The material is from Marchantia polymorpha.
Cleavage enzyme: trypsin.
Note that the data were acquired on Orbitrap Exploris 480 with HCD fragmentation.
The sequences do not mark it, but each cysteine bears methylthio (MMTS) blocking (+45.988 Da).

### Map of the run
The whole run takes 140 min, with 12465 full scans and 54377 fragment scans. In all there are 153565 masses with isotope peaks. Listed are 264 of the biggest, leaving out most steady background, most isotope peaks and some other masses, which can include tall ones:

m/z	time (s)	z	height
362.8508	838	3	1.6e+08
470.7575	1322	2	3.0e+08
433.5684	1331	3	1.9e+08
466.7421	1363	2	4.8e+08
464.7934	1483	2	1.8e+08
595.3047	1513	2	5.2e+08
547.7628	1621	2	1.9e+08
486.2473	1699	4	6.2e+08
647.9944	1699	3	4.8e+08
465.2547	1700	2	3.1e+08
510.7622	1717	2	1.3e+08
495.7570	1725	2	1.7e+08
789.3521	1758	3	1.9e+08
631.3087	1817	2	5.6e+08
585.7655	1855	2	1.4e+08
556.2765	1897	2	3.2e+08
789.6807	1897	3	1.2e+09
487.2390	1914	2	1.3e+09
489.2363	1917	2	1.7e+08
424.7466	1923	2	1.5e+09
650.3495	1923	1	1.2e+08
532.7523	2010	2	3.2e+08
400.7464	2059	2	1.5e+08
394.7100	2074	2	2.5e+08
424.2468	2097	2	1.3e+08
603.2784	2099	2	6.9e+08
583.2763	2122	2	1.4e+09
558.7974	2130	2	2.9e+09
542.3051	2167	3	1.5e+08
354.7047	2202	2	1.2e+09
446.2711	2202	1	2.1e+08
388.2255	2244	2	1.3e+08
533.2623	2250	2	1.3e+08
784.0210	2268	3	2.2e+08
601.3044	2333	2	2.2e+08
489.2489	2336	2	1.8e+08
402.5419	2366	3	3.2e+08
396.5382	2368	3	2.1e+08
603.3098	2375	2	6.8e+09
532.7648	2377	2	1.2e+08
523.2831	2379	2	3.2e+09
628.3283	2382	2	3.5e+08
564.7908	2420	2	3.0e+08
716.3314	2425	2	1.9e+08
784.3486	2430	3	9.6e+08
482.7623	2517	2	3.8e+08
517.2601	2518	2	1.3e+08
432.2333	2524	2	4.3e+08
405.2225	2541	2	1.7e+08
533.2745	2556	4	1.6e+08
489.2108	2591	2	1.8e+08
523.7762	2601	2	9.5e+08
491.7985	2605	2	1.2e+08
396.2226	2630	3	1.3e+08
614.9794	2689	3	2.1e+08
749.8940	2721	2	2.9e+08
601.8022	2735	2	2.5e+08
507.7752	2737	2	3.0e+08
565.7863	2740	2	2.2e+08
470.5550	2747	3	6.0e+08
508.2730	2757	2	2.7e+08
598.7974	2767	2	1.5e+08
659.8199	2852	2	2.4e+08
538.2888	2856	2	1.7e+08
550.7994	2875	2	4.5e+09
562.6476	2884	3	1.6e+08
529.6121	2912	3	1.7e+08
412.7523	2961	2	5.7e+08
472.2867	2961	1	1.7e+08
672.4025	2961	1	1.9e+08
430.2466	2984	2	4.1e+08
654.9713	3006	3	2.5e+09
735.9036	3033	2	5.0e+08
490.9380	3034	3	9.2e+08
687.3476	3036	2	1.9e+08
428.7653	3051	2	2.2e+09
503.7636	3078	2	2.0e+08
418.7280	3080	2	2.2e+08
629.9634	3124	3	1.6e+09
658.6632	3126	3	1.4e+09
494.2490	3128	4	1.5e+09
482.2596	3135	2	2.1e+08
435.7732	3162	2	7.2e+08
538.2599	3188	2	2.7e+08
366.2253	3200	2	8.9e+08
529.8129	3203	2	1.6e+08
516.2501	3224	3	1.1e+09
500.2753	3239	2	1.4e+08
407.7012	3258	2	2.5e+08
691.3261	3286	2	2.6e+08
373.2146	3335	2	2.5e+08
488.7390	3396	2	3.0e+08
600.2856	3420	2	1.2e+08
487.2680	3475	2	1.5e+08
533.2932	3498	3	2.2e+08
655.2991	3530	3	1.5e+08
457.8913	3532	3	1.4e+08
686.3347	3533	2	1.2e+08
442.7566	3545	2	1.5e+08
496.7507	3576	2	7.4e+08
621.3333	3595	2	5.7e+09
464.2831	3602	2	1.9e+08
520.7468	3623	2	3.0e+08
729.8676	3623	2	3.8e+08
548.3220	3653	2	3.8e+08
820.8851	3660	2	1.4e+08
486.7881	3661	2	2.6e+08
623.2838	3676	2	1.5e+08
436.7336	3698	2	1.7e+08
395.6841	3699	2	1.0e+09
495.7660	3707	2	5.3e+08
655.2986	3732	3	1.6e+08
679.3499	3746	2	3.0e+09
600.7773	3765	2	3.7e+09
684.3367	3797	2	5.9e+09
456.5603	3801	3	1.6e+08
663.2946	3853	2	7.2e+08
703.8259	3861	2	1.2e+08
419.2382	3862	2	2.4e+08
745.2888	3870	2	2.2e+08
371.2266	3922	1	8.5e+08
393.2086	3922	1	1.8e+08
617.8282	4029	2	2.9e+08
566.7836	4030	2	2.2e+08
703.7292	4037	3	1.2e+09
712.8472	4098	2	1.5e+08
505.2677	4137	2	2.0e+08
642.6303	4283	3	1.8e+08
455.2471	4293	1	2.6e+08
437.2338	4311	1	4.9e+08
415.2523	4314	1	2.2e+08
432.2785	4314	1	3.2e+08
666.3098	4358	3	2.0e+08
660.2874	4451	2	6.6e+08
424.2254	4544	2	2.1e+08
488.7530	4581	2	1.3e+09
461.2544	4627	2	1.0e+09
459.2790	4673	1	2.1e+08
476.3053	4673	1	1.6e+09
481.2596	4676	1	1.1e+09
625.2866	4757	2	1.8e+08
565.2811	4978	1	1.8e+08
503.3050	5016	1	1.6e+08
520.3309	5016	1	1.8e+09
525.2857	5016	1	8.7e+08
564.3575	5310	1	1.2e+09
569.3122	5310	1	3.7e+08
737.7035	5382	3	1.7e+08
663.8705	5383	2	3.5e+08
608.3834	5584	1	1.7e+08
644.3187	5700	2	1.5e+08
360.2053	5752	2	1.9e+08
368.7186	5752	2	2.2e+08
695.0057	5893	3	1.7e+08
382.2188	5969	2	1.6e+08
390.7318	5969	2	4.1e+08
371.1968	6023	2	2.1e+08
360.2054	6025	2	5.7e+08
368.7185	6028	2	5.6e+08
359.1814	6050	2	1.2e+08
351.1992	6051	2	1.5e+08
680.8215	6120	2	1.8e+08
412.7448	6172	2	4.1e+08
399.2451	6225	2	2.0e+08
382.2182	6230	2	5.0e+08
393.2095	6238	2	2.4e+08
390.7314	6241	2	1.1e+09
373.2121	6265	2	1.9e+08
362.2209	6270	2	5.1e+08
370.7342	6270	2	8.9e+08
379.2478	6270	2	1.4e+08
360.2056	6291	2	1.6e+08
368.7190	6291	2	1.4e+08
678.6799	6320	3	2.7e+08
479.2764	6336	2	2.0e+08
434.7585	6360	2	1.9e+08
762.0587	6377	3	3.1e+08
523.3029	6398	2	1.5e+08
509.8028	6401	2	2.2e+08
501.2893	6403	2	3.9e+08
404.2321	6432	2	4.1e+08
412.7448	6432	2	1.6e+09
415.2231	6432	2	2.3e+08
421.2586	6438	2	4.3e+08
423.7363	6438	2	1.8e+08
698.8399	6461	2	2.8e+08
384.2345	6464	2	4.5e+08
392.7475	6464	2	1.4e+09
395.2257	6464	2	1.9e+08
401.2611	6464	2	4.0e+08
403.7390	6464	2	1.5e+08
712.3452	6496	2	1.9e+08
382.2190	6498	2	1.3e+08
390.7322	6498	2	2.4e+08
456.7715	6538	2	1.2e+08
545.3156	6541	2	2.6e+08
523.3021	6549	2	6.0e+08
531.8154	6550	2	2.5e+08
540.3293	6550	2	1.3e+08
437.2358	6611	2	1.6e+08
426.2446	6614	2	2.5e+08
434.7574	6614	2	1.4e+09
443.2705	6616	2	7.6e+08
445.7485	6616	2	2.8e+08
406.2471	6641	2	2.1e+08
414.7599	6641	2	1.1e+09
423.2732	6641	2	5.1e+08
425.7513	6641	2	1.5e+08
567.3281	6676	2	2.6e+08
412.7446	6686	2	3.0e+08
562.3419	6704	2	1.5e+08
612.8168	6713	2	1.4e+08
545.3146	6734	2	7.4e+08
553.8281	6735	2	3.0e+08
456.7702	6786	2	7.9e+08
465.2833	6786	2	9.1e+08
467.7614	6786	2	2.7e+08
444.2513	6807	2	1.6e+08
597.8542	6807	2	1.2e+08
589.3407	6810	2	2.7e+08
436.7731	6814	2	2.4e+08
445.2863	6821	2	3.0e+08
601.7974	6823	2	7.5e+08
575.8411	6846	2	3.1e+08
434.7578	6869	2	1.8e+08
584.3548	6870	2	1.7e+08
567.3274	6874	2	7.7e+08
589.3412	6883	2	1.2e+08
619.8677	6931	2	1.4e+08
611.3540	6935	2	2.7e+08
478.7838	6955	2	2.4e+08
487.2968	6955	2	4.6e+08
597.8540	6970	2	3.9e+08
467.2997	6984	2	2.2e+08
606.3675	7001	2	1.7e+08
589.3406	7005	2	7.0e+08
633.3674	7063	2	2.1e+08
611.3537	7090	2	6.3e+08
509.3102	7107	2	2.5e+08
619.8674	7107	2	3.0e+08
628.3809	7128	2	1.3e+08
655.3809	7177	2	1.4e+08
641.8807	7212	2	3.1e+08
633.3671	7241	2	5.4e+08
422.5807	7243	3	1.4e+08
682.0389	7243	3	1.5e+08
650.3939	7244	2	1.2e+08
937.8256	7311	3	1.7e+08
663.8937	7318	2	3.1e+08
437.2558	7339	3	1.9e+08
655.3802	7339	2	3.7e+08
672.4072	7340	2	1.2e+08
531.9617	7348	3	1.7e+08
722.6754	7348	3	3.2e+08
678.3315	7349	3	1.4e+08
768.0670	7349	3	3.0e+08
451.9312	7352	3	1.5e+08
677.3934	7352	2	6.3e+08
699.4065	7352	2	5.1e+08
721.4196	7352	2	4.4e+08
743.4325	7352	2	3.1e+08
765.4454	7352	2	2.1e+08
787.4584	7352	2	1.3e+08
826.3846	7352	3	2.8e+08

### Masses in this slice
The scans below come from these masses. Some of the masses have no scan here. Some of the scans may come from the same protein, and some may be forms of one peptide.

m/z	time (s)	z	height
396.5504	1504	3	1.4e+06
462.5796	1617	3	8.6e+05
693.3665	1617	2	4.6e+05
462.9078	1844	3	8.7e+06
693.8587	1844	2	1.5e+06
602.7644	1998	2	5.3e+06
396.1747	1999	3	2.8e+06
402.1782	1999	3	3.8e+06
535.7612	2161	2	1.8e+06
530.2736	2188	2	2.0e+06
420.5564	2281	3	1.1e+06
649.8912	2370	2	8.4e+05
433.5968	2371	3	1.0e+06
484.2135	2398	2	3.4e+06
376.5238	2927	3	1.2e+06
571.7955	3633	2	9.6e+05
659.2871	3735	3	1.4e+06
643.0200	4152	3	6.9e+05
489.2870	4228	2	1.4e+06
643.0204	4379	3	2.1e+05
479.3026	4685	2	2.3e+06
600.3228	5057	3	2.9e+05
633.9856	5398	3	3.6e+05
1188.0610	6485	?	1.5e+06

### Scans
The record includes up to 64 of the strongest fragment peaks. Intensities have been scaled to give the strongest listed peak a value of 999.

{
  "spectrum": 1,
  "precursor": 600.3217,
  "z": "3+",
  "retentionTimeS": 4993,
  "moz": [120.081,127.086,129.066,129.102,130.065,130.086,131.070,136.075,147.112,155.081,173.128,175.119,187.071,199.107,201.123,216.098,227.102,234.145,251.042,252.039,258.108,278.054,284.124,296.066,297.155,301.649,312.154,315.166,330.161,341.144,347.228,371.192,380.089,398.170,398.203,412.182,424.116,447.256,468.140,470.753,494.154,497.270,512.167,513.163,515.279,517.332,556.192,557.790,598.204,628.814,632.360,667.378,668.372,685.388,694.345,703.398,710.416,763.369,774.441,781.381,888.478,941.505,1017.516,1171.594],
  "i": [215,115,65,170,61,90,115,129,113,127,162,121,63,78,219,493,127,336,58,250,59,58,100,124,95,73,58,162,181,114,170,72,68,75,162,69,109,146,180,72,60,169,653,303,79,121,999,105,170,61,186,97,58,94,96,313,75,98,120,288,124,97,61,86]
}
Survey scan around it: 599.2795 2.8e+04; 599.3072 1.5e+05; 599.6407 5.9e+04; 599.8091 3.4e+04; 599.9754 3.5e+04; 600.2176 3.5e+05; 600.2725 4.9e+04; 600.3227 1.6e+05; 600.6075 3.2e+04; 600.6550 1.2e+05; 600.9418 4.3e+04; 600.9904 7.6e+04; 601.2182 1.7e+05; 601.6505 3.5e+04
Candidates, best first: {"TNVTVLGPENAADAVISK": "99%"}
Protein: Small-subunit processome Utp12 domain-containing protein (AXG93_1278s1160, A0A176WUH9)
Ion assignments: 216.098: b2; 234.145: y2; 703.398: y7; 632.360: y6; 129.102: y1-H2O; 347.228: y3; 497.270: b5-H2O; 398.203: b4-H2O; 315.166: b3; 888.478: y9; 517.332: y5; 774.441: y8; 341.144: internal-PEN; 147.112: y1; 557.790: y11^2; 284.124: internal-GPE; 667.378: b7-H2O; 297.155: b3-H2O; 685.388: b7; 130.086: y1-NH3; 1171.594: y12; 515.279: b5; 412.182: internal-PENA; 1017.516: y10; 258.108: internal-AAD

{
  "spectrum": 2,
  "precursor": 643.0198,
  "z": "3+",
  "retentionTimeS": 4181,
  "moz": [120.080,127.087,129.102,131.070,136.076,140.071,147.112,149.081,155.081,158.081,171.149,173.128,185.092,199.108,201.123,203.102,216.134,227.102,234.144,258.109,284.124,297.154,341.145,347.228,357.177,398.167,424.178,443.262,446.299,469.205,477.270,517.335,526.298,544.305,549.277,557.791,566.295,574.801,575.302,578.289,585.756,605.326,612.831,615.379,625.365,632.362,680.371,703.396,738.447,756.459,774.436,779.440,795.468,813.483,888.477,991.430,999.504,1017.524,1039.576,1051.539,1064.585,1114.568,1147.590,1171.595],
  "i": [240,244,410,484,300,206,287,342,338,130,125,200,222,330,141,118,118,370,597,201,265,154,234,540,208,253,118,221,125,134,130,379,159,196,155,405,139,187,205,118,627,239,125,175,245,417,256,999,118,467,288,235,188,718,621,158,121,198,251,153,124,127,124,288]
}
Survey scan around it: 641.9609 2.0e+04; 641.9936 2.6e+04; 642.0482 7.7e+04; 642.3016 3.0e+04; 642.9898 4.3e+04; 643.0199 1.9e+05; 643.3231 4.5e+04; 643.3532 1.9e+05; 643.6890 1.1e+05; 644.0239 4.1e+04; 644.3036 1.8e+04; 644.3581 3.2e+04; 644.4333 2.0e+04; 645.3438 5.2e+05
Compared with scan 1, this peptide measures about 128.09 Da heavier. The peaks in common include that scan's y5, y6, y7, y8, y9, y10, y11^2 and y12. Shifted by that mass: scan 1's b3 to 443.262 (b4 here), b7 to 813.483 (b8 here).
Candidates, best first: {"KTNVTVLGPENAADAVISK": "99%"}
Protein: Small-subunit processome Utp12 domain-containing protein (AXG93_1278s1160, A0A176WUH9)
Ion assignments: 703.396: y7; 813.483: b8; 888.477: y9; 234.144: y2; 347.228: y3; 756.459: b7; 632.362: y6; 129.102: y1-H2O; 557.791: y11^2; 517.335: y5; 227.102: internal-PE; 155.081: internal-GP; 199.108: internal-PE-CO; 774.436: y8; 1171.595: y12; 147.112: y1; 284.124: internal-GPE; 398.167: internal-GPEN; 1039.576: b10; 625.365: b6-H2O; 127.087: internal-GP-CO; 341.145: internal-PEN; 443.262: b4; 357.177: internal-ADAV; 258.109: internal-AAD; 173.128: internal-VT-CO; 1017.524: y10; 544.305: b5; 795.468: b8-H2O; 526.298: b5-H2O; 549.277: y11-NH3^2; 201.123: internal-VT; 1114.568: y11; 446.299: y4; 612.831: b12^2; 999.504: y10-H2O; 216.134: y2-H2O; 738.447: b7-H2O

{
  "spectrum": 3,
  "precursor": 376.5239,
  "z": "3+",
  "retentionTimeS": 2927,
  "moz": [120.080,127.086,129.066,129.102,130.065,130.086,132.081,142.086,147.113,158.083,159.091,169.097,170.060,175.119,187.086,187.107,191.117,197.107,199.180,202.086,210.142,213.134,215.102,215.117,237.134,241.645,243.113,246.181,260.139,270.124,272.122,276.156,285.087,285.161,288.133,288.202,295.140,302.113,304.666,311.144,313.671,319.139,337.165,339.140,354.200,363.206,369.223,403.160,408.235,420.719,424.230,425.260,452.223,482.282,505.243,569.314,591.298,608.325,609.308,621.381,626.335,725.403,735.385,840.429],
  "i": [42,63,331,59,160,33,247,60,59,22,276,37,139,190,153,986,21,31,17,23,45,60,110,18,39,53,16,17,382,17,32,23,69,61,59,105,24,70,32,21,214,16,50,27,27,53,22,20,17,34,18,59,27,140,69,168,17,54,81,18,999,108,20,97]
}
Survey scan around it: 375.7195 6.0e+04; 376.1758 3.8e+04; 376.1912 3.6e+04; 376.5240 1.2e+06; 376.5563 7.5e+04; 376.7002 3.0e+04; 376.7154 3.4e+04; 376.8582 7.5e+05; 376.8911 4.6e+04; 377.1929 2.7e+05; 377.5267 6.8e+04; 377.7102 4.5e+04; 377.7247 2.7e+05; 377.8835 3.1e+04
Candidates, best first: {"TWDVGSGHLR": "99%"}
Protein: Small-subunit processome Utp12 domain-containing protein (AXG93_1278s1160, A0A176WUH9)
Ion assignments: 626.335: y6; 187.107: internal-DV-CO; 260.139: a2; 159.091: W immonium; 313.671: y6^2; 175.119: y1; 569.314: y5; 482.282: y4; 215.102: internal-DV; 725.403: y7; 288.202: y2; 840.429: y8; 609.308: y6-NH3; 302.113: internal-WD; 505.243: y9-NH3^2; 285.161: y5^2; 213.134: y3^2; 288.133: b2; 425.260: y3; 608.325: y6-H2O; 241.645: y4^2; 363.206: y7^2; 420.719: y8^2; 272.122: internal-DVG; 304.666: y6-H2O^2; 354.200: y7-H2O^2; 339.140: internal-GSGH; 276.156: y5-H2O^2; 403.160: b3; 270.124: b2-H2O; 408.235: y3-NH3

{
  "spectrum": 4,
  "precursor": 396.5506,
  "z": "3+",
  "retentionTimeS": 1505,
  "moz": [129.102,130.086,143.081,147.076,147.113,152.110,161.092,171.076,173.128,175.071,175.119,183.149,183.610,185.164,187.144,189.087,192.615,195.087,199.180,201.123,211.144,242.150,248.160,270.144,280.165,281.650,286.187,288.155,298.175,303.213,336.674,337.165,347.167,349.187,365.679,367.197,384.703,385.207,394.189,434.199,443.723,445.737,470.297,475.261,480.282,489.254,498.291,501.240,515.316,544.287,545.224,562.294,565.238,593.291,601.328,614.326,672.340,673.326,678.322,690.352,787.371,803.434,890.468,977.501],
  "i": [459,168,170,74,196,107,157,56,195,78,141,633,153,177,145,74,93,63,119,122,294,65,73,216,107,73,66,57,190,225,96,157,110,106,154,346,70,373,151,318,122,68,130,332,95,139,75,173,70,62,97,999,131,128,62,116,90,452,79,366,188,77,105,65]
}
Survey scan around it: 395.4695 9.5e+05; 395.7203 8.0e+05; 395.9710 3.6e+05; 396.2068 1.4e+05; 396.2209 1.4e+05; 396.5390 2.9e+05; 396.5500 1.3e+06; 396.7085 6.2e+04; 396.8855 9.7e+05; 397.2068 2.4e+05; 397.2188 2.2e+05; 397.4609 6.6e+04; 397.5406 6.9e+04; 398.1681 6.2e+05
Candidates, best first: {"PLSSLQSGDRK": "99%"}
Protein: UspA domain-containing protein (AXG93_2584s1430, A0A176VGL5)
Ion assignments: 562.294: y5; 183.149: a2; 129.102: y1-H2O; 673.326: y6-NH3; 385.207: b4; 690.352: y6; 367.197: b4-H2O; 475.261: y4; 211.144: b2; 303.213: y2; 270.144: internal-LSS-H2O; 147.113: y1; 173.128: internal-LS-CO; 298.175: b3; 130.086: y1-NH3; 337.165: y6-NH3^2; 489.254: y9^2; 470.297: a5; 201.123: internal-LS; 280.165: b3-H2O; 152.110: y2^2; 890.468: y8; 336.674: y6-H2O^2; 480.282: b5-H2O; 672.340: y6-H2O; 175.071: internal-SS; 803.434: y7; 498.291: b5; 147.076: internal-SS-CO; 281.650: y5^2; 445.737: y8^2; 286.187: y2-NH3; 977.501: y9; 242.150: internal-LQ; 544.287: y5-H2O; 288.155: internal-LSS

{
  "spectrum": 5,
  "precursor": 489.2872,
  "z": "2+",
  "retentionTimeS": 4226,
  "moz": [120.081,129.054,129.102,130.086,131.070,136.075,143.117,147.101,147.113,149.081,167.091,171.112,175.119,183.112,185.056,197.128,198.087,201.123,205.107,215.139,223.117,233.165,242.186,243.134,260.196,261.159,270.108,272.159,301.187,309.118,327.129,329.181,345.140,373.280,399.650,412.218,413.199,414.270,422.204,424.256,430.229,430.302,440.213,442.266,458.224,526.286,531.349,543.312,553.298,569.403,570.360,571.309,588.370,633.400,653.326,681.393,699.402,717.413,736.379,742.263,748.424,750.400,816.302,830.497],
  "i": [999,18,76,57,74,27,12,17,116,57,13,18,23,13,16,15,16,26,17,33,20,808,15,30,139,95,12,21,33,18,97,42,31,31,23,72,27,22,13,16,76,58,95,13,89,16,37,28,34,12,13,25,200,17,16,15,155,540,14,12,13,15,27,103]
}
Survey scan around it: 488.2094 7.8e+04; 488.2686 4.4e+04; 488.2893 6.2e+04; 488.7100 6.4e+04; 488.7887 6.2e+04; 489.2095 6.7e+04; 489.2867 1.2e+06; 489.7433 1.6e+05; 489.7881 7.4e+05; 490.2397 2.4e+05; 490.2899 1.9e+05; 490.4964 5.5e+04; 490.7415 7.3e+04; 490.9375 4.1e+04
Candidates, best first: {"FIEGTGLLK": "99%"}
Protein: Small-subunit processome Utp12 domain-containing protein (AXG93_1278s1160, A0A176WUH9)
Ion assignments: 120.081: F immonium; 233.165: a2; 717.413: y7; 588.370: y6; 699.402: y7-H2O; 260.196: y2; 147.113: y1; 830.497: y8; 261.159: b2; 129.102: y1-H2O; 430.302: y4; 130.086: y1-NH3; 329.181: internal-GTGL; 531.349: y5; 215.139: internal-IE-CO; 373.280: y3; 345.140: internal-EGTG; 243.134: internal-IE; 272.159: internal-TGL; 171.112: internal-GL; 242.186: y2-H2O; 570.360: y6-H2O; 143.117: internal-GL-CO

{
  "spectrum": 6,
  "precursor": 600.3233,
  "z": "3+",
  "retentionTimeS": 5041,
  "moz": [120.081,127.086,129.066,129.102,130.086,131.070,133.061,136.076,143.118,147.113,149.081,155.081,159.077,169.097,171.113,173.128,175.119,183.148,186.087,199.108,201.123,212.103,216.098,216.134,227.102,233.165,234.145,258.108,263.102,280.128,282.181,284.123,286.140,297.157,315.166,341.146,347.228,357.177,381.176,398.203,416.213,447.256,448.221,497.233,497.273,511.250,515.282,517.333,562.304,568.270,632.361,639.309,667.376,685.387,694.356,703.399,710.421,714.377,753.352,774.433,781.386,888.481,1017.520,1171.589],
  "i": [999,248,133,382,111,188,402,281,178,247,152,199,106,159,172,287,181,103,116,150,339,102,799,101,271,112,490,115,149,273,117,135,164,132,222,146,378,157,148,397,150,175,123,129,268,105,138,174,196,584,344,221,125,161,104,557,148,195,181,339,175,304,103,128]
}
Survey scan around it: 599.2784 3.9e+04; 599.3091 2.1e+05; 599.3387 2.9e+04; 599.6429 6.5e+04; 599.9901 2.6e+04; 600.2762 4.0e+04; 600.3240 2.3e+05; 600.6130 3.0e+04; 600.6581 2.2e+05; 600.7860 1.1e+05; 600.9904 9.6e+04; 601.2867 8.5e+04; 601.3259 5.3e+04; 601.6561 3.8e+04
Same precursor as scan 1. Recurring here: that scan's y3, y5, y6, y7, y8, y9, y10 and y12.
Candidates, best first: {"TNVTVLGPENAADAVISK": "99%"}
Protein: Small-subunit processome Utp12 domain-containing protein (AXG93_1278s1160, A0A176WUH9)
Ion assignments: 216.098: b2; 703.399: y7; 234.145: y2; 398.203: b4-H2O; 129.102: y1-H2O; 347.228: y3; 632.361: y6; 774.433: y8; 888.481: y9; 497.273: b5-H2O; 147.113: y1; 315.166: b3; 517.333: y5; 286.140: internal-DAV; 685.387: b7; 357.177: internal-ADAV; 416.213: b4; 341.146: internal-PEN; 515.282: b5; 284.123: internal-GPE; 297.157: b3-H2O; 1171.589: y12; 667.376: b7-H2O; 258.108: internal-AAD; 130.086: y1-NH3; 1017.520: y10; 216.134: y2-H2O

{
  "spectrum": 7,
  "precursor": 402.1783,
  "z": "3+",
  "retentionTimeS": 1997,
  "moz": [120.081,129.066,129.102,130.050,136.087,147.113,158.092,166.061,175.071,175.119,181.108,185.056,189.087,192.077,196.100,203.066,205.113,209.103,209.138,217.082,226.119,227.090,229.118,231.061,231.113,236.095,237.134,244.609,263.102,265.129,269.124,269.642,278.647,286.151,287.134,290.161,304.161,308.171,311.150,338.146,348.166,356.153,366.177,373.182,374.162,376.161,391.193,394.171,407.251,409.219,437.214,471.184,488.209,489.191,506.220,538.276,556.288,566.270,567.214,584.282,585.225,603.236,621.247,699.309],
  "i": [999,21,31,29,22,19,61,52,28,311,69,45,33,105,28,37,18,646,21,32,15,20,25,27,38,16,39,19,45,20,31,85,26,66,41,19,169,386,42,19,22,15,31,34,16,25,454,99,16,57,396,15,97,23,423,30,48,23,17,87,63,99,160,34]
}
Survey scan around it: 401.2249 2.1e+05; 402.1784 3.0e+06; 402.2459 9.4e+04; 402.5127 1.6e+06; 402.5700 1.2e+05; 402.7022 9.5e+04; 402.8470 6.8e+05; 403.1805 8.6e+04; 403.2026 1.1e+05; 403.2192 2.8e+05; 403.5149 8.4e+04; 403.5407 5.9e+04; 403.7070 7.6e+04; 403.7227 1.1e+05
Candidates, best first: {"AHVEFDDSER": "99%"}
Protein: Small-subunit processome Utp12 domain-containing protein (AXG93_1278s1160, A0A176WUH9)
Ion assignments: 120.081: F immonium; 209.103: b2; 391.193: y3; 506.220: y4; 437.214: b4; 308.171: b3; 175.119: y1; 304.161: y2; 621.247: y5; 603.236: y5-H2O; 488.209: y4-H2O; 584.282: b5; 181.108: a2; 286.151: y2-H2O; 158.092: y1-NH3; 409.219: a4; 556.288: a5; 185.056: internal-DS-H2O; 263.102: internal-FD; 287.134: y2-NH3; 237.134: internal-HV; 203.066: internal-DS; 373.182: y3-H2O; 699.309: b6; 189.087: internal-SE-CO; 217.082: internal-SE; 366.177: internal-HVE; 175.071: internal-DS-CO; 196.100: y3^2; 231.061: internal-DD; 229.118: internal-VE; 489.191: y4-NH3; 566.270: b5-H2O; 348.166: internal-HVE-H2O; 209.138: internal-HV-CO; 290.161: b3-H2O; 244.609: y4-H2O^2

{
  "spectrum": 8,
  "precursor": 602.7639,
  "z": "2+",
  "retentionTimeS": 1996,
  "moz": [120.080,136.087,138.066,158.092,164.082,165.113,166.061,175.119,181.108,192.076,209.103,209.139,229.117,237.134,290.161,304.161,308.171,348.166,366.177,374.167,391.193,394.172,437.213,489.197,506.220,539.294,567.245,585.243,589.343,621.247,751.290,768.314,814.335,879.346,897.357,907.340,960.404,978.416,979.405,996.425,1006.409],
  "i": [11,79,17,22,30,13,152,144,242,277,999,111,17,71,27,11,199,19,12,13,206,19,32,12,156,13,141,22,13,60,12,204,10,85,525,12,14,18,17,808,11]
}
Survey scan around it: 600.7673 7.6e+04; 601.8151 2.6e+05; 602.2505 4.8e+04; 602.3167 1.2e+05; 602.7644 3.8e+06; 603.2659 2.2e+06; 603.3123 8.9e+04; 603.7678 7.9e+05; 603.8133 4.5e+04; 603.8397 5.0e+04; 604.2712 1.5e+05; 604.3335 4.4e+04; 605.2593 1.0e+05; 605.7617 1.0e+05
The same neutral mass as scan 7, in a different charge state and at about the same time. Recurring here: scan 7's b2, b3, b4, y1, y2, y3, y4 and y5.
Candidates, best first: {"AHVEFDDSER": "99%"}
Protein: Small-subunit processome Utp12 domain-containing protein (AXG93_1278s1160, A0A176WUH9)
Ion assignments: 209.103: b2; 996.425: y8; 897.357: y7; 181.108: a2; 391.193: y3; 768.314: y6; 308.171: b3; 506.220: y4; 175.119: y1; 567.245: y9^2; 209.139: internal-HV-CO; 879.346: y7-H2O; 237.134: internal-HV; 621.247: y5; 437.213: b4; 290.161: b3-H2O; 158.092: y1-NH3; 348.166: internal-HVE-H2O; 978.416: y8-H2O; 229.117: internal-VE; 979.405: y8-NH3; 374.167: y3-NH3; 489.197: y4-NH3; 751.290: y6-NH3; 366.177: internal-HVE; 120.080: F immonium; 304.161: y2; 814.335: b7

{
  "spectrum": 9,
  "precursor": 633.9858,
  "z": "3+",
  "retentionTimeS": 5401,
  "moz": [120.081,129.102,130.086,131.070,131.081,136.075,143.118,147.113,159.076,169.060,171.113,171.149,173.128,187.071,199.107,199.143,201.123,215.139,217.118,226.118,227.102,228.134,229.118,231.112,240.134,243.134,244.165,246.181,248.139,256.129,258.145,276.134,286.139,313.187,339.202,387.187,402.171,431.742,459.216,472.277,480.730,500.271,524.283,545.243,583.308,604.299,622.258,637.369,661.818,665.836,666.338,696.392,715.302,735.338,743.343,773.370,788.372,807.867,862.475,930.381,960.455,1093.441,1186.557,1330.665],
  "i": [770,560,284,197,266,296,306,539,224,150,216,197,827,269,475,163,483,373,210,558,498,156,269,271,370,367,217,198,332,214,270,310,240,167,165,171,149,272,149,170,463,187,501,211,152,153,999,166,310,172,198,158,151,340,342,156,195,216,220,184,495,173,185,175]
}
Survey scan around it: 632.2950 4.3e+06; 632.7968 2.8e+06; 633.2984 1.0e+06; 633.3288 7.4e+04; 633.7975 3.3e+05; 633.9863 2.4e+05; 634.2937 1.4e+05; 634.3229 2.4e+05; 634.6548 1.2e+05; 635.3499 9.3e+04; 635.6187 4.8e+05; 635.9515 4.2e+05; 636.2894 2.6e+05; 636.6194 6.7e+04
Candidates, best first: {"LESGILTPEPQIPNS[+79.9663]PK": "98%"}
Protein: UspA domain-containing protein (AXG93_2584s1430, A0A176VGL5)
Ion assignments: 622.258: y5; 129.102: y1-H2O; 147.113: y1; 524.283: y5-H3PO4; 960.455: y8; 480.730: y8^2; 215.139: a2; 240.134: internal-SGI-H2O; 243.134: b2; 735.338: y6; 130.086: y1-NH3; 431.742: y8-H3PO4^2; 258.145: internal-SGI; 862.475: y8-H3PO4; 244.165: y2; 500.271: b5; 1186.557: y10; 387.187: b4; 472.277: a5; 313.187: y3-H3PO4; 637.369: y6-H3PO4; 339.202: internal-PQI; 696.392: b7-H2O

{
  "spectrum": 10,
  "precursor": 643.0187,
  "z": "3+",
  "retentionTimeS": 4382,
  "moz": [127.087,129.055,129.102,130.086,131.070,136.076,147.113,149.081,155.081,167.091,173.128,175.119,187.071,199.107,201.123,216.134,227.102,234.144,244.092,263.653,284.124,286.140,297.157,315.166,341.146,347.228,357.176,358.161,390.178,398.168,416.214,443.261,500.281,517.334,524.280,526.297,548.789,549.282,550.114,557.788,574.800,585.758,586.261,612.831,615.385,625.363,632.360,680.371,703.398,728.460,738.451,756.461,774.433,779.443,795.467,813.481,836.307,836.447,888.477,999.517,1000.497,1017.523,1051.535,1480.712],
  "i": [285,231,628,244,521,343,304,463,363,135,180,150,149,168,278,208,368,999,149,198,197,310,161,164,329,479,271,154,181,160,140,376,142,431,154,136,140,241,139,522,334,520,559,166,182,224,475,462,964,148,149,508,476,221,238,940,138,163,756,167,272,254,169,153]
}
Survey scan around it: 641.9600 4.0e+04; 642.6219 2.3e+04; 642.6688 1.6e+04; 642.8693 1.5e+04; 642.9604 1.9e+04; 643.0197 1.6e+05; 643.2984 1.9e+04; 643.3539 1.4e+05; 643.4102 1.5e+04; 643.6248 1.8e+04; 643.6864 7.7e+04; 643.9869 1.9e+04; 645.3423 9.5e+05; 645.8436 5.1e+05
The same precursor as scan 2, but 3 min later. Shared peaks include scan 2's y3, y5, y6, y7, y8, y9, y10 and y11^2.
Candidates, best first: {"KTNVTVLGPENAADAVISK": "99%"}
Protein: Small-subunit processome Utp12 domain-containing protein (AXG93_1278s1160, A0A176WUH9)
Ion assignments: 234.144: y2; 703.398: y7; 813.481: b8; 888.477: y9; 129.102: y1-H2O; 557.788: y11^2; 756.461: b7; 347.228: y3; 774.433: y8; 632.360: y6; 517.334: y5; 443.261: b4; 227.102: internal-PE; 155.081: internal-GP; 341.146: internal-PEN; 286.140: internal-DAV; 147.113: y1; 127.087: internal-GP-CO; 201.123: internal-VT; 1000.497: y10-NH3; 357.176: internal-ADAV; 1017.523: y10; 130.086: y1-NH3; 795.467: b8-H2O; 625.363: b6-H2O; 216.134: y2-H2O; 263.653: b5-H2O^2; 284.124: internal-GPE; 173.128: internal-VT-CO; 199.107: internal-PE-CO; 999.517: y10-H2O; 612.831: b12^2; 315.166: internal-TNV; 297.157: internal-TNV-H2O; 398.168: internal-GPEN; 244.092: internal-EN; 738.451: b7-H2O; 187.071: internal-AD; 728.460: a7; 416.214: internal-TNVT; 548.789: y11-H2O^2; 526.297: b5-H2O

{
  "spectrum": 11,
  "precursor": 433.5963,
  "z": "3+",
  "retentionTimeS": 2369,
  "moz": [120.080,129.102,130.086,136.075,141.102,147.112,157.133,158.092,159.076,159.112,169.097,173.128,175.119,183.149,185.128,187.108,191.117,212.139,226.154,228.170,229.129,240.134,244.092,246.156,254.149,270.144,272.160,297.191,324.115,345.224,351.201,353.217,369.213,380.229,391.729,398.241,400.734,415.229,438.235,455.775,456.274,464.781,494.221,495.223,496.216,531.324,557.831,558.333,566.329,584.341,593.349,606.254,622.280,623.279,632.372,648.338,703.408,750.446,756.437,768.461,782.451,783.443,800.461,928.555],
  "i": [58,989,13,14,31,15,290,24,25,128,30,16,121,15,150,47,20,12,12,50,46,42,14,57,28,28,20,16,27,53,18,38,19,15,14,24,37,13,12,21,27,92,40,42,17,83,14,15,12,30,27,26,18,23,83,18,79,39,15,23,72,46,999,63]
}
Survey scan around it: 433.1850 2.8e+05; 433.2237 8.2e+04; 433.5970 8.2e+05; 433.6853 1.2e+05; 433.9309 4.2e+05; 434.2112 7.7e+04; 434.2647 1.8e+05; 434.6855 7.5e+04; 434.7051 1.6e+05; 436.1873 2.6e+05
Candidates, best first: {"LASVKPATVSVAR": "99%"}
Protein: Small-subunit processome Utp12 domain-containing protein (AXG93_1278s1160, A0A176WUH9)
Ion assignments: 800.461: y8; 157.133: a2; 185.128: b2; 159.112: internal-SV-CO; 175.119: y1; 464.781: y9^2; 632.372: y6; 531.324: y5; 703.408: y7; 782.451: y8-H2O; 928.555: y9; 246.156: y2; 345.224: y3; 228.170: internal-VK; 187.108: internal-SV; 229.129: y2-NH3; 750.446: b8-H2O; 353.217: b4-H2O; 400.734: y8^2; 141.102: internal-PA-CO; 584.341: y12-H2O^2; 169.097: internal-PA; 254.149: b3-H2O; 270.144: internal-PAT; 593.349: y12^2; 159.076: internal-AS; 158.092: y1-NH3; 398.241: internal-KPAT; 768.461: b8; 455.775: y9-H2O^2; 272.160: b3; 369.213: internal-PATV; 297.191: internal-KPA; 558.333: y11^2 M+1; 557.831: y11^2; 391.729: y8-H2O^2; 415.229: y4-NH3; 226.154: internal-KP

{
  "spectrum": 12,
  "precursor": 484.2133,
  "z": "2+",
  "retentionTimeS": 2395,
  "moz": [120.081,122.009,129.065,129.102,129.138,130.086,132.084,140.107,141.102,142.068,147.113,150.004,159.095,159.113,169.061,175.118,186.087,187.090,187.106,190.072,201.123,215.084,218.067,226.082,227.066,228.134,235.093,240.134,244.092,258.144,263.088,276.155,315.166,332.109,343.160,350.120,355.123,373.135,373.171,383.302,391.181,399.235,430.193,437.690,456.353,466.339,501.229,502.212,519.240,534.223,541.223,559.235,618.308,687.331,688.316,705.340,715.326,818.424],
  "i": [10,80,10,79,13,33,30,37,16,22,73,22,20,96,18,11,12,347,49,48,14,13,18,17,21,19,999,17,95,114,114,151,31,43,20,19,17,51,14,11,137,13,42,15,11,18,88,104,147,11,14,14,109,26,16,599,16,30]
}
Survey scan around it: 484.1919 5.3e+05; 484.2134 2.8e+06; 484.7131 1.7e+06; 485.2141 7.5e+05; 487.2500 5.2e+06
Candidates, best first: {"CLSVQDEK": "99%"}
Protein: Small-subunit processome Utp12 domain-containing protein (AXG93_1278s1160, A0A176WUH9)
Ion assignments: 235.093: a2; 705.340: y6; 276.155: y2; 519.240: y4; 391.181: y3; 263.088: b2; 258.144: y2-H2O; 618.308: y5; 502.212: y4-NH3; 159.113: internal-SV-CO; 244.092: internal-QD; 501.229: y4-H2O; 122.009: a1; 129.102: y1-H2O; 147.113: y1; 373.135: internal-QDE; 187.106: internal-SV; 332.109: b3-H2O; 430.193: internal-SVQD; 130.086: y1-NH3; 315.166: internal-SVQ; 818.424: y7; 687.331: y6-H2O; 343.160: internal-VQD; 228.134: internal-VQ; 350.120: b3; 355.123: internal-QDE-H2O; 688.316: y6-NH3; 373.171: y3-H2O; 559.235: b5-H2O; 201.123: internal-LS

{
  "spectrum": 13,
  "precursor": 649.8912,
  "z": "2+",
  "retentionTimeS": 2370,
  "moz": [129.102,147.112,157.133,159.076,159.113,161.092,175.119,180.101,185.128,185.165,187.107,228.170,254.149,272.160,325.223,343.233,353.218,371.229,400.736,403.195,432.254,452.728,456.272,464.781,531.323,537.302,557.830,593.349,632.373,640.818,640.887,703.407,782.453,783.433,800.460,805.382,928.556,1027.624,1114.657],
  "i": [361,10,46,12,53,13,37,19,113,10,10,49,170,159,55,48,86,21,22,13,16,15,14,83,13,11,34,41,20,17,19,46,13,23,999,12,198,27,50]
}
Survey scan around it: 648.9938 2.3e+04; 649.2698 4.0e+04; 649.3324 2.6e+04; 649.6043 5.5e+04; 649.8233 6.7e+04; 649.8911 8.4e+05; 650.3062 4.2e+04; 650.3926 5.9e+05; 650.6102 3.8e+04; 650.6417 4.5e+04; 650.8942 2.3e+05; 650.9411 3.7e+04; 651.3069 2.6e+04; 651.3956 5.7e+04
Same neutral mass as scan 11, at another charge and at about the same time. The peaks in common include scan 11's y6, y7, y8, y8^2, y9, y9^2, y11^2 and y12^2.
Candidates, best first: {"LASVKPATVSVAR": "99%"}
Protein: Small-subunit processome Utp12 domain-containing protein (AXG93_1278s1160, A0A176WUH9)
Ion assignments: 800.460: y8; 928.556: y9; 254.149: b3-H2O; 272.160: b3; 185.128: b2; 353.218: b4-H2O; 464.781: y9^2; 325.223: internal-VKP; 159.113: internal-SV-CO; 1114.657: y11; 228.170: internal-VK; 343.233: a4; 157.133: a2; 703.407: y7; 593.349: y12^2; 175.119: y1; 557.830: y11^2; 1027.624: y10; 783.433: y8-NH3; 400.736: y8^2; 371.229: b4; 632.373: y6; 640.887: prec-H2O^2; 432.254: y4; 456.272: y9-NH3^2; 782.453: y8-H2O; 531.323: y5; 159.076: internal-AS; 187.107: internal-SV

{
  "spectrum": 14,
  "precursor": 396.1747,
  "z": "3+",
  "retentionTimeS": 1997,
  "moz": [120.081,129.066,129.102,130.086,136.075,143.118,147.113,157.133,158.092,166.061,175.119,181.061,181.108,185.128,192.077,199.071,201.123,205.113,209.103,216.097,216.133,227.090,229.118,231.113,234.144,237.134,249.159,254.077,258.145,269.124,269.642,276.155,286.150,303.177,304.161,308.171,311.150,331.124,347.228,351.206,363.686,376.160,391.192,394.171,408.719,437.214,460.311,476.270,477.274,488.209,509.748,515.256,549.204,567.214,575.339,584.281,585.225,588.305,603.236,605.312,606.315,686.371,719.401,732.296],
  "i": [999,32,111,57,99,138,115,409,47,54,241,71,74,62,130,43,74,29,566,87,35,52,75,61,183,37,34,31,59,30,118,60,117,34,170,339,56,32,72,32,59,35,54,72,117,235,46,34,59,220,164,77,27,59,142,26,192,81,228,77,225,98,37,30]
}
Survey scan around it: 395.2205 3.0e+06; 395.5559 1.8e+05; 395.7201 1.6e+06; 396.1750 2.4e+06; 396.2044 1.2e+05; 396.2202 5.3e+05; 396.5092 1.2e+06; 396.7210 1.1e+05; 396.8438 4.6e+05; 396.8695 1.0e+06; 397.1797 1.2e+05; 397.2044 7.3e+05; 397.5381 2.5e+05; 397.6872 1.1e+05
Against scan 7, the neutral mass is about 18.01 Da lighter. Shared peaks include scan 7's b2, b3, b4, b5, y1, y2 and y3. Moved by the same mass: that scan's y4 to 488.209, y5 to 603.236.
Candidates, best first: {"AHVEFDD[-18.0106]SER": "75%", "AHVEFD[-18.0106]DSER": "5%", "other": "20%"}
Protein: Small-subunit processome Utp12 domain-containing protein (AXG93_1278s1160, A0A176WUH9), if the peptide is right
Ion assignments (first sequence): 120.081: F immonium; 209.103: b2; 308.171: b3; 175.119: y1; 437.214: b4; 603.236: y5; 488.209: y4; 585.225: y5-H2O; 304.161: y2; 286.150: y2-H2O; 229.118: internal-VE; 201.123: internal-VE-CO; 181.108: a2; 391.192: y3; 158.092: y1-NH3; 237.134: internal-HV; 732.296: y6-H2O; 584.281: b5

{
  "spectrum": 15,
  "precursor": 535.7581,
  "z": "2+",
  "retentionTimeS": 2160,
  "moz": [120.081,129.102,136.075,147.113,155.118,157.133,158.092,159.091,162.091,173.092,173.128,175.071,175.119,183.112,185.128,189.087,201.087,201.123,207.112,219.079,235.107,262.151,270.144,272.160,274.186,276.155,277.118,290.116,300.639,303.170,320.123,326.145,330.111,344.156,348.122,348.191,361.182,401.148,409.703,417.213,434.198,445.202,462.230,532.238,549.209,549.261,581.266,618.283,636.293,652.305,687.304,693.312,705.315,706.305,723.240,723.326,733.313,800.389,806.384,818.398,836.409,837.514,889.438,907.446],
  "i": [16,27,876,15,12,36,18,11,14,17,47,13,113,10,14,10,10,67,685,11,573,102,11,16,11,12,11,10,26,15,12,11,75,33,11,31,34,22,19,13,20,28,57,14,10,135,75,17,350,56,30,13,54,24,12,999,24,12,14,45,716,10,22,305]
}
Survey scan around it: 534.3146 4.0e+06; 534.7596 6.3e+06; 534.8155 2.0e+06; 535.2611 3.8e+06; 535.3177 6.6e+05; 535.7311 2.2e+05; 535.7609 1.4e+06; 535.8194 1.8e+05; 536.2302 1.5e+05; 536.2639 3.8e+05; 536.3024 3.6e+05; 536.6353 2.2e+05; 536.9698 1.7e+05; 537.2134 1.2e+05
Candidates, best first: {"YALSSSTGER": "99%"}
Protein: Small-subunit processome Utp12 domain-containing protein (AXG93_1278s1160, A0A176WUH9)
Ion assignments: 723.326: y7; 136.075: Y immonium; 836.409: y8; 207.112: a2; 235.107: b2; 636.293: y6; 907.446: y9; 549.261: y5; 175.119: y1; 201.123: internal-LS; 462.230: y4; 705.315: y7-H2O; 173.128: internal-LS-CO; 818.398: y8-H2O; 157.133: internal-AL-CO; 361.182: y3; 344.156: y3-NH3; 348.191: b3; 445.202: y4-NH3; 706.305: y7-NH3; 889.438: y9-H2O; 409.703: y8-H2O^2; 158.092: y1-NH3; 618.283: y6-H2O; 272.160: internal-ALS; 185.128: internal-AL; 532.238: y5-NH3; 417.213: b4-H2O; 175.071: internal-SS; 183.112: internal-LS-H2O; 189.087: internal-ST

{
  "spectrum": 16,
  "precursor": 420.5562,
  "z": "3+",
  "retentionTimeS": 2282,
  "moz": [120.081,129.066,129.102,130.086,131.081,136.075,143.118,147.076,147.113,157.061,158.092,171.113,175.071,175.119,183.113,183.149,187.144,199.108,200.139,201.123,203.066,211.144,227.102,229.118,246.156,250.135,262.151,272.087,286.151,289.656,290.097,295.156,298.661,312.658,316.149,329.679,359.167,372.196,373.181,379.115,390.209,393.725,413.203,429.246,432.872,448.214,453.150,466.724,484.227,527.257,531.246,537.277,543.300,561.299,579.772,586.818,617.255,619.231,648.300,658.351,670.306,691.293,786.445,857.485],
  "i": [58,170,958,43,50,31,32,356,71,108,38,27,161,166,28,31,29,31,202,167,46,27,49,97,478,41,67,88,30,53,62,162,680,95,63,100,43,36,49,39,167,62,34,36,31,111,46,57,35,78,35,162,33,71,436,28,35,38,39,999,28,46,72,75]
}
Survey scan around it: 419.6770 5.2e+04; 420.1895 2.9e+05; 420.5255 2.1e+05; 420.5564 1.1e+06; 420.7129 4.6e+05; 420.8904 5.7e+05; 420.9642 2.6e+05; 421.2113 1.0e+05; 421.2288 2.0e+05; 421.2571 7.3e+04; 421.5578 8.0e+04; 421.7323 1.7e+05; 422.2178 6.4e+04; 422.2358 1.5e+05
Candidates, best first: {"SSDLAKPLSDAR": "99%"}
Protein: UspA domain-containing protein (AXG93_2584s1430, A0A176VGL5)
Ion assignments: 658.351: y6; 246.156: y2; 147.076: a2; 175.119: y1; 175.071: b2; 448.214: y4; 157.061: b2-H2O; 329.679: y6^2; 272.087: b3-H2O; 857.485: y8; 786.445: y7; 561.299: y5; 316.149: internal-SDL; 393.725: y7^2; 290.097: b3; 158.092: y1-NH3; 429.246: y8^2; 413.203: internal-PLSD; 543.300: y10^2; 586.818: y11^2

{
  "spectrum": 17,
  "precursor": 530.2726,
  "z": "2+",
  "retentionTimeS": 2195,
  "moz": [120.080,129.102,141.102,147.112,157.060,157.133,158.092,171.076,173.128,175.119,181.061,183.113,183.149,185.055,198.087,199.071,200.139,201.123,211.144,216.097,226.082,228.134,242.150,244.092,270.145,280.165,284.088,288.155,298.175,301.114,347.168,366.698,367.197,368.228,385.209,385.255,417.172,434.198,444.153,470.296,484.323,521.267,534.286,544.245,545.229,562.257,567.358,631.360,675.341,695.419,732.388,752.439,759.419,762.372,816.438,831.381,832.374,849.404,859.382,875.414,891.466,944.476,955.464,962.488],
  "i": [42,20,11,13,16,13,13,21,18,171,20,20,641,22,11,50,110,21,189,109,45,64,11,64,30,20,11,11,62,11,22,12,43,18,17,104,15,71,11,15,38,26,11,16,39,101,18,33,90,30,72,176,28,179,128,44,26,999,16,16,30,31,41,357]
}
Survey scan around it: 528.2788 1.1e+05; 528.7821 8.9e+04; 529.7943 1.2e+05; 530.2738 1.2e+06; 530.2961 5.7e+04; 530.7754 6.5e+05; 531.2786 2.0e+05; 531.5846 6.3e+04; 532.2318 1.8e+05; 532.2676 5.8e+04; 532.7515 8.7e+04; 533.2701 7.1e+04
Compared with scan 4, the neutral mass is about 128.10 Da lighter. Shared peaks include that scan's b2, b3 and b4. Shifted by that mass: scan 4's y2 to 175.119 (y1 here), y4 to 347.168 (y3 here), y5 to 434.198 (y4 here), y6 to 562.257 (y5 here), y7 to 675.341 (y6 here).
Candidates, best first: {"PLSSLQSGDR": "99%"}
Protein: UspA domain-containing protein (AXG93_2584s1430, A0A176VGL5)
Ion assignments: 849.404: y8; 183.149: a2; 962.488: y9; 211.144: b2; 762.372: y7; 175.119: y1; 216.097: internal-QS; 562.257: y5; 675.341: y6; 434.198: y4; 298.175: b3; 367.197: b4-H2O; 545.229: y5-NH3; 944.476: y9-H2O; 270.145: internal-LSS-H2O; 832.374: y8-NH3; 521.267: prec-H2O^2; 347.168: y3; 201.123: internal-LS; 183.113: internal-LS-H2O; 280.165: b3-H2O; 173.128: internal-LS-CO; 385.209: b4; 544.245: y5-H2O; 417.172: y4-NH3; 158.092: y1-NH3; 198.087: internal-QS-H2O; 288.155: internal-LSS; 242.150: internal-LQ
Further peaks fit a co-eluting peptide: NEGGAM[+15.9949]VPIR (2+, m/z 530.26): 244.092: b2; 301.114: b3; 385.255: y3; 484.323: y4; 631.360: y5; 759.419: y7; 816.438: y8

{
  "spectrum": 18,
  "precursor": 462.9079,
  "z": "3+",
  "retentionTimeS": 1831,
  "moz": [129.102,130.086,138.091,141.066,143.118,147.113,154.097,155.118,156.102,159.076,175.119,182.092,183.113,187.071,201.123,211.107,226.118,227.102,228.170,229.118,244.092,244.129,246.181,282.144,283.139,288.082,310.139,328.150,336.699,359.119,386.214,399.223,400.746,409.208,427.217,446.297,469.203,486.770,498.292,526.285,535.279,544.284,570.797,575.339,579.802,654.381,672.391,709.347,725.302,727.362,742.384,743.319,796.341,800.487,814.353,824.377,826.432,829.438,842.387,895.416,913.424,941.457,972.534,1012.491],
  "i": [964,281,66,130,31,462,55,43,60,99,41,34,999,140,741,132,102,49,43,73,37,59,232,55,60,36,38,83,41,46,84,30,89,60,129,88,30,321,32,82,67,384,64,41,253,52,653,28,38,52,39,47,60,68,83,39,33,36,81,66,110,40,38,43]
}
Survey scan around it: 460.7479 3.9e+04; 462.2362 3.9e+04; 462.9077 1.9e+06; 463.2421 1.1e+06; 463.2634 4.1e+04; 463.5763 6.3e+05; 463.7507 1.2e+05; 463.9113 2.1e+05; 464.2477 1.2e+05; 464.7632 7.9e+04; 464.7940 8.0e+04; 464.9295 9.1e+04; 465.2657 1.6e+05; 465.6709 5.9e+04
Candidates, best first: {"EVAN[+0.9840]GDKPETVVK": "99%"}
Protein: Small-subunit processome Utp12 domain-containing protein (AXG93_1278s1160, A0A176WUH9)
Ion assignments: 129.102: y1-H2O; 201.123: a2; 672.391: y6; 147.113: y1; 544.284: y10^2; 486.770: y9^2; 130.086: y1-NH3; 579.802: y11^2; 246.181: y2; 187.071: internal-AN[+0.9840]; 211.107: b2-H2O; 427.217: internal-PETV; 159.076: internal-AN[+0.9840]-CO; 400.746: y7^2; 446.297: y4; 328.150: internal-PET; 526.285: internal-PETVV; 229.118: b2; 800.487: y7; 535.279: y10-H2O^2; 570.797: y11-H2O^2; 244.129: internal-DK; 282.144: b3-H2O; 654.381: y6-H2O; 227.102: internal-PE; 359.119: internal-AN[+0.9840]GD; 228.170: y2-H2O; 336.699: y6^2; 575.339: y5; 972.534: y9; 310.139: internal-PET-H2O; 244.092: internal-AN[+0.9840]G; 288.082: internal-N[+0.9840]GD

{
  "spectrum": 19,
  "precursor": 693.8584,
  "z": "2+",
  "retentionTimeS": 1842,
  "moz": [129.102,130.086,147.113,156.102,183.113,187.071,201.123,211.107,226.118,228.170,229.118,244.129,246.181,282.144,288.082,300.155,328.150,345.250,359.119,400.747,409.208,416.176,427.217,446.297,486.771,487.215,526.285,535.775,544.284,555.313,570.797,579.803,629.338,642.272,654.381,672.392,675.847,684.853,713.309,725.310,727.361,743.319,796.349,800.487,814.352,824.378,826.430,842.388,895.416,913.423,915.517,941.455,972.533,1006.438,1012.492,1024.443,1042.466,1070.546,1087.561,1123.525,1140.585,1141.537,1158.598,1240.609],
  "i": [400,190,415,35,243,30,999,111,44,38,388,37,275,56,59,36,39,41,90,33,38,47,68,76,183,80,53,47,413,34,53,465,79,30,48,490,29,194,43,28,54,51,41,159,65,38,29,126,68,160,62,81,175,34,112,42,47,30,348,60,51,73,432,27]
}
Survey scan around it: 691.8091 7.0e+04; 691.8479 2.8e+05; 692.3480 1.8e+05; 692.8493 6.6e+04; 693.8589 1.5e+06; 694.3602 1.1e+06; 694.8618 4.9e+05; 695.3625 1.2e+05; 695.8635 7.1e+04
Same neutral mass as scan 18, at another charge and at about the same time. Shared peaks include scan 18's y4, y6, y7, y7^2, y9, y9^2, y10^2 and y11^2.
Candidates, best first: {"EVAN[+0.9840]GDKPETVVK": "99%"}
Protein: Small-subunit processome Utp12 domain-containing protein (AXG93_1278s1160, A0A176WUH9)
Ion assignments: 201.123: a2; 672.392: y6; 579.803: y11^2; 1158.598: y11; 147.113: y1; 544.284: y10^2; 129.102: y1-H2O; 229.118: b2; 1087.561: y10; 246.181: y2; 684.853: prec-H2O^2; 130.086: y1-NH3; 486.771: y9^2; 972.533: y9; 800.487: y7; 211.107: b2-H2O; 359.119: internal-AN[+0.9840]GD; 629.338: y12^2; 446.297: y4; 1141.537: b11; 427.217: internal-PETV; 915.517: y8; 1123.525: b11-H2O; 288.082: internal-N[+0.9840]GD; 282.144: b3-H2O; 526.285: internal-PETVV; 570.797: y11-H2O^2; 1140.585: y11-H2O; 654.381: y6-H2O; 1042.466: b10; 416.176: internal-N[+0.9840]GDK; 535.775: y10-NH3^2; 345.250: y3; 328.150: internal-PET; 228.170: y2-H2O; 244.129: internal-DK; 300.155: b3; 400.747: y7^2; 187.071: internal-AN[+0.9840]; 1240.609: b12

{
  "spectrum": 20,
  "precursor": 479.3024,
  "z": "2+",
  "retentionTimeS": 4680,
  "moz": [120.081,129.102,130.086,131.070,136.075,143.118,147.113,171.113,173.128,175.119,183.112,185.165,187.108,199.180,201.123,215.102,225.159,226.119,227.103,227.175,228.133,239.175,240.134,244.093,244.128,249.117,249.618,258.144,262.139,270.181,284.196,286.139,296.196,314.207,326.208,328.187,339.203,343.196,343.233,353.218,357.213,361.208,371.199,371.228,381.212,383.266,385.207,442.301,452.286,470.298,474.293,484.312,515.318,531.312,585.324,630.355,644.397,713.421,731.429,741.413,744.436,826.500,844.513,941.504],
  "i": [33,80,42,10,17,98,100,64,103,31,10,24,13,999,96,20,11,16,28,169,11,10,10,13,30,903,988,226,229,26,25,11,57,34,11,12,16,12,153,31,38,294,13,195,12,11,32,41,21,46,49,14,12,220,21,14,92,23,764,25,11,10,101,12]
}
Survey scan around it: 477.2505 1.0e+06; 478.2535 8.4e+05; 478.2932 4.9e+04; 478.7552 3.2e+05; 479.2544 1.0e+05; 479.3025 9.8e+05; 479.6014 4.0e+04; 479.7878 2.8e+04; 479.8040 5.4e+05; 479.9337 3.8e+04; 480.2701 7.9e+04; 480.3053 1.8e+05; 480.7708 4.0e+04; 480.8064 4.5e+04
Candidates, best first: {"LISLGIVDK": "99%"}
Protein: Small-subunit processome Utp12 domain-containing protein (AXG93_1278s1160, A0A176WUH9)
Ion assignments: 199.180: a2; 731.429: y7; 361.208: y3; 262.139: y2; 258.144: internal-SLG; 531.312: y5; 371.228: internal-ISLG; 227.175: b2; 173.128: internal-IS-CO; 844.513: y8; 147.113: y1; 143.118: internal-LG-CO; 201.123: internal-IS; 644.397: y6; 129.102: y1-H2O; 171.113: internal-LG; 296.196: b3-H2O; 474.293: y4; 470.298: prec-H2O^2; 130.086: y1-NH3; 357.213: y7-H2O^2; 314.207: b3; 385.207: internal-GIVD; 244.128: y2-H2O; 270.181: internal-GIV; 284.196: internal-LGI; 713.421: y7-H2O; 215.102: internal-VD; 484.312: b5; 187.108: internal-VD-CO; 343.196: y3-H2O; 328.187: internal-IVD; 383.266: internal-LGIV; 826.500: y8-H2O; 240.134: internal-SLG-H2O; 183.112: internal-IS-H2O

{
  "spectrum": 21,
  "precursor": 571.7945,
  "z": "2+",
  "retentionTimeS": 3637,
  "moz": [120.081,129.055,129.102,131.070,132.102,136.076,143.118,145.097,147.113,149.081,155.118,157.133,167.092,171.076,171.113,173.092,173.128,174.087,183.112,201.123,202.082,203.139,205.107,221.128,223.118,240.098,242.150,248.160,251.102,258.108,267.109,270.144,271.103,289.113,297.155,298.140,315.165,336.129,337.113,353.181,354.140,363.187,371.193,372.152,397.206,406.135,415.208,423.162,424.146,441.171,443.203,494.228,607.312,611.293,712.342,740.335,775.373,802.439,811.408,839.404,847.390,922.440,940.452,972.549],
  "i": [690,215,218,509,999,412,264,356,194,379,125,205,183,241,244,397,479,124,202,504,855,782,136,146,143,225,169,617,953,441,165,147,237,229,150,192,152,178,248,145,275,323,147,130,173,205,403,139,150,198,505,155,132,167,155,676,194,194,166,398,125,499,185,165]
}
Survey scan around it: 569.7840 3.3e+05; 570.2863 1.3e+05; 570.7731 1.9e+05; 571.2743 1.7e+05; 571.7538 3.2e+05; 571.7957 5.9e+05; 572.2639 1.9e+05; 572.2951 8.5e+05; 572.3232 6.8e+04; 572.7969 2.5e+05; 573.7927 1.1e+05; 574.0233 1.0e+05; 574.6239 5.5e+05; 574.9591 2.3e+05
Candidates, best first: {"FTGHPAEVTAL": "99%"}
Protein: Small-subunit processome Utp12 domain-containing protein (AXG93_1278s1160, A0A176WUH9)
Ion assignments: 132.102: y1; 203.139: y2; 120.081: F immonium; 740.335: b7; 443.203: b4; 922.440: b9-H2O; 415.208: a4; 839.404: b8; 298.140: internal-PAE; 940.452: b9; 397.206: internal-PAEV; 611.293: b6; 811.408: a8; 712.342: a7; 221.128: a2

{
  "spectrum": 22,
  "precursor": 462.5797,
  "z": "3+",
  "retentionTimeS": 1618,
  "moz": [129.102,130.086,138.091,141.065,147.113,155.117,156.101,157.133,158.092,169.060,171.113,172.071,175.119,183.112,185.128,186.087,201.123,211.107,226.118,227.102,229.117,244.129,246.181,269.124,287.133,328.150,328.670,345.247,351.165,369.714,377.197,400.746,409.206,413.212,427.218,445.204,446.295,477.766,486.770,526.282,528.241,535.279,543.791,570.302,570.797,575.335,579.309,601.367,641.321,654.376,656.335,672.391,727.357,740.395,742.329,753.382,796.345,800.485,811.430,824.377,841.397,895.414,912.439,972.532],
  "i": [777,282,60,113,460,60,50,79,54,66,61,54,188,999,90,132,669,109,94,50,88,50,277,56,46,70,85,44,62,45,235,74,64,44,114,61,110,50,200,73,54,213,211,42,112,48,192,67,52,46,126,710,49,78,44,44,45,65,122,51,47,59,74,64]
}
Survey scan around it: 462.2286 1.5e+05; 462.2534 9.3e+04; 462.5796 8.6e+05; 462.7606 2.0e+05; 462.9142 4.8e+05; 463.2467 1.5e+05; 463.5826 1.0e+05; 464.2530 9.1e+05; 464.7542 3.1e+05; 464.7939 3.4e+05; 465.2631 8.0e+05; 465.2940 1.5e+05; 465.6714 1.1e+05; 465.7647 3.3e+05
Relative to scan 18, the neutral mass is about 0.98 Da lighter. Shared peaks include scan 18's y2, y4, y5, y6, y7, y7^2, y9 and y9^2. Shifted by that mass, divided by the ion's charge: that scan's y10^2 to 543.791, y11^2 to 579.309.
Candidates, best first: {"EVANGDKPETVVK": "99%"}
Protein: Small-subunit processome Utp12 domain-containing protein (AXG93_1278s1160, A0A176WUH9)
Ion assignments: 129.102: y1-H2O; 672.391: y6; 201.123: a2; 147.113: y1; 130.086: y1-NH3; 246.181: y2; 535.279: y10-NH3^2; 543.791: y10^2; 486.770: y9^2; 579.309: y11^2; 186.087: internal-AN; 427.218: internal-PETV; 570.797: y11-NH3^2; 446.295: y4; 211.107: b2-H2O; 229.117: b2; 400.746: y7^2; 526.282: internal-PETVV; 328.150: internal-PET; 800.485: y7; 972.532: y9; 171.113: internal-VA; 172.071: internal-NG; 158.092: internal-AN-CO; 477.766: y9-H2O^2; 244.129: internal-DK; 227.102: internal-PE; 575.335: y5; 654.376: y6-H2O; 345.247: y3; 570.302: y11-H2O^2

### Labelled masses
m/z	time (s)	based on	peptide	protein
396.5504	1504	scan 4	PLSSLQSGDRK	UspA domain-containing protein (A0A176VGL5)
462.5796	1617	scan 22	EVANGDKPETVVK	Small-subunit processome Utp12 domain-containing protein (A0A176WUH9)
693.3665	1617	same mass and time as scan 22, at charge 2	EVANGDKPETVVK	Small-subunit processome Utp12 domain-containing protein (A0A176WUH9)
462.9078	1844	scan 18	EVAN[+0.9840]GDKPETVVK	Small-subunit processome Utp12 domain-containing protein (A0A176WUH9)
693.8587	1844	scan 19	EVAN[+0.9840]GDKPETVVK	Small-subunit processome Utp12 domain-containing protein (A0A176WUH9)
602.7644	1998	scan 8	AHVEFDDSER	Small-subunit processome Utp12 domain-containing protein (A0A176WUH9)
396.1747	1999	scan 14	AHVEFDD[-18.0106]SER (uncertain)	Small-subunit processome Utp12 domain-containing protein (A0A176WUH9), if the peptide is right
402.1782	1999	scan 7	AHVEFDDSER	Small-subunit processome Utp12 domain-containing protein (A0A176WUH9)
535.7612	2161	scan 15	YALSSSTGER	Small-subunit processome Utp12 domain-containing protein (A0A176WUH9)
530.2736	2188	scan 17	PLSSLQSGDR	UspA domain-containing protein (A0A176VGL5)
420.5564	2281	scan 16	SSDLAKPLSDAR	UspA domain-containing protein (A0A176VGL5)
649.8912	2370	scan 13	LASVKPATVSVAR	Small-subunit processome Utp12 domain-containing protein (A0A176WUH9)
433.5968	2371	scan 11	LASVKPATVSVAR	Small-subunit processome Utp12 domain-containing protein (A0A176WUH9)
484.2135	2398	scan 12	CLSVQDEK	Small-subunit processome Utp12 domain-containing protein (A0A176WUH9)
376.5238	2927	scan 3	TWDVGSGHLR	Small-subunit processome Utp12 domain-containing protein (A0A176WUH9)
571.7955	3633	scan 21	FTGHPAEVTAL	Small-subunit processome Utp12 domain-containing protein (A0A176WUH9)
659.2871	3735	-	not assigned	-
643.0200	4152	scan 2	KTNVTVLGPENAADAVISK	Small-subunit processome Utp12 domain-containing protein (A0A176WUH9)
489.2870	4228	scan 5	FIEGTGLLK	Small-subunit processome Utp12 domain-containing protein (A0A176WUH9)
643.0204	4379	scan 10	KTNVTVLGPENAADAVISK	Small-subunit processome Utp12 domain-containing protein (A0A176WUH9)
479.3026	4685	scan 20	LISLGIVDK	Small-subunit processome Utp12 domain-containing protein (A0A176WUH9)
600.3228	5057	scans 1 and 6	TNVTVLGPENAADAVISK	Small-subunit processome Utp12 domain-containing protein (A0A176WUH9)
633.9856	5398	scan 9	LESGILTPEPQIPNS[+79.9663]PK	UspA domain-containing protein (A0A176VGL5)
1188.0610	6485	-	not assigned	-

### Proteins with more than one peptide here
- Scans 1, 2, 3, 5, 6, 7, 8, 10, 11, 12, 13, 15, 18, 19, 20, 21 and 22: 11 peptides of Small-subunit processome Utp12 domain-containing protein (AXG93_1278s1160, A0A176WUH9). These scans cover residues 27-36, 198-208, 216-225, 259-267, 288-300, 376-404, 449-470 and 498-505 of its 661 residues. Scan 14 may belong here too.
- Scans 4, 9, 16 and 17: 4 peptides of UspA domain-containing protein (AXG93_2584s1430, A0A176VGL5). These scans cover residues 2-12, 86-97 and 196-212 of its 253 residues.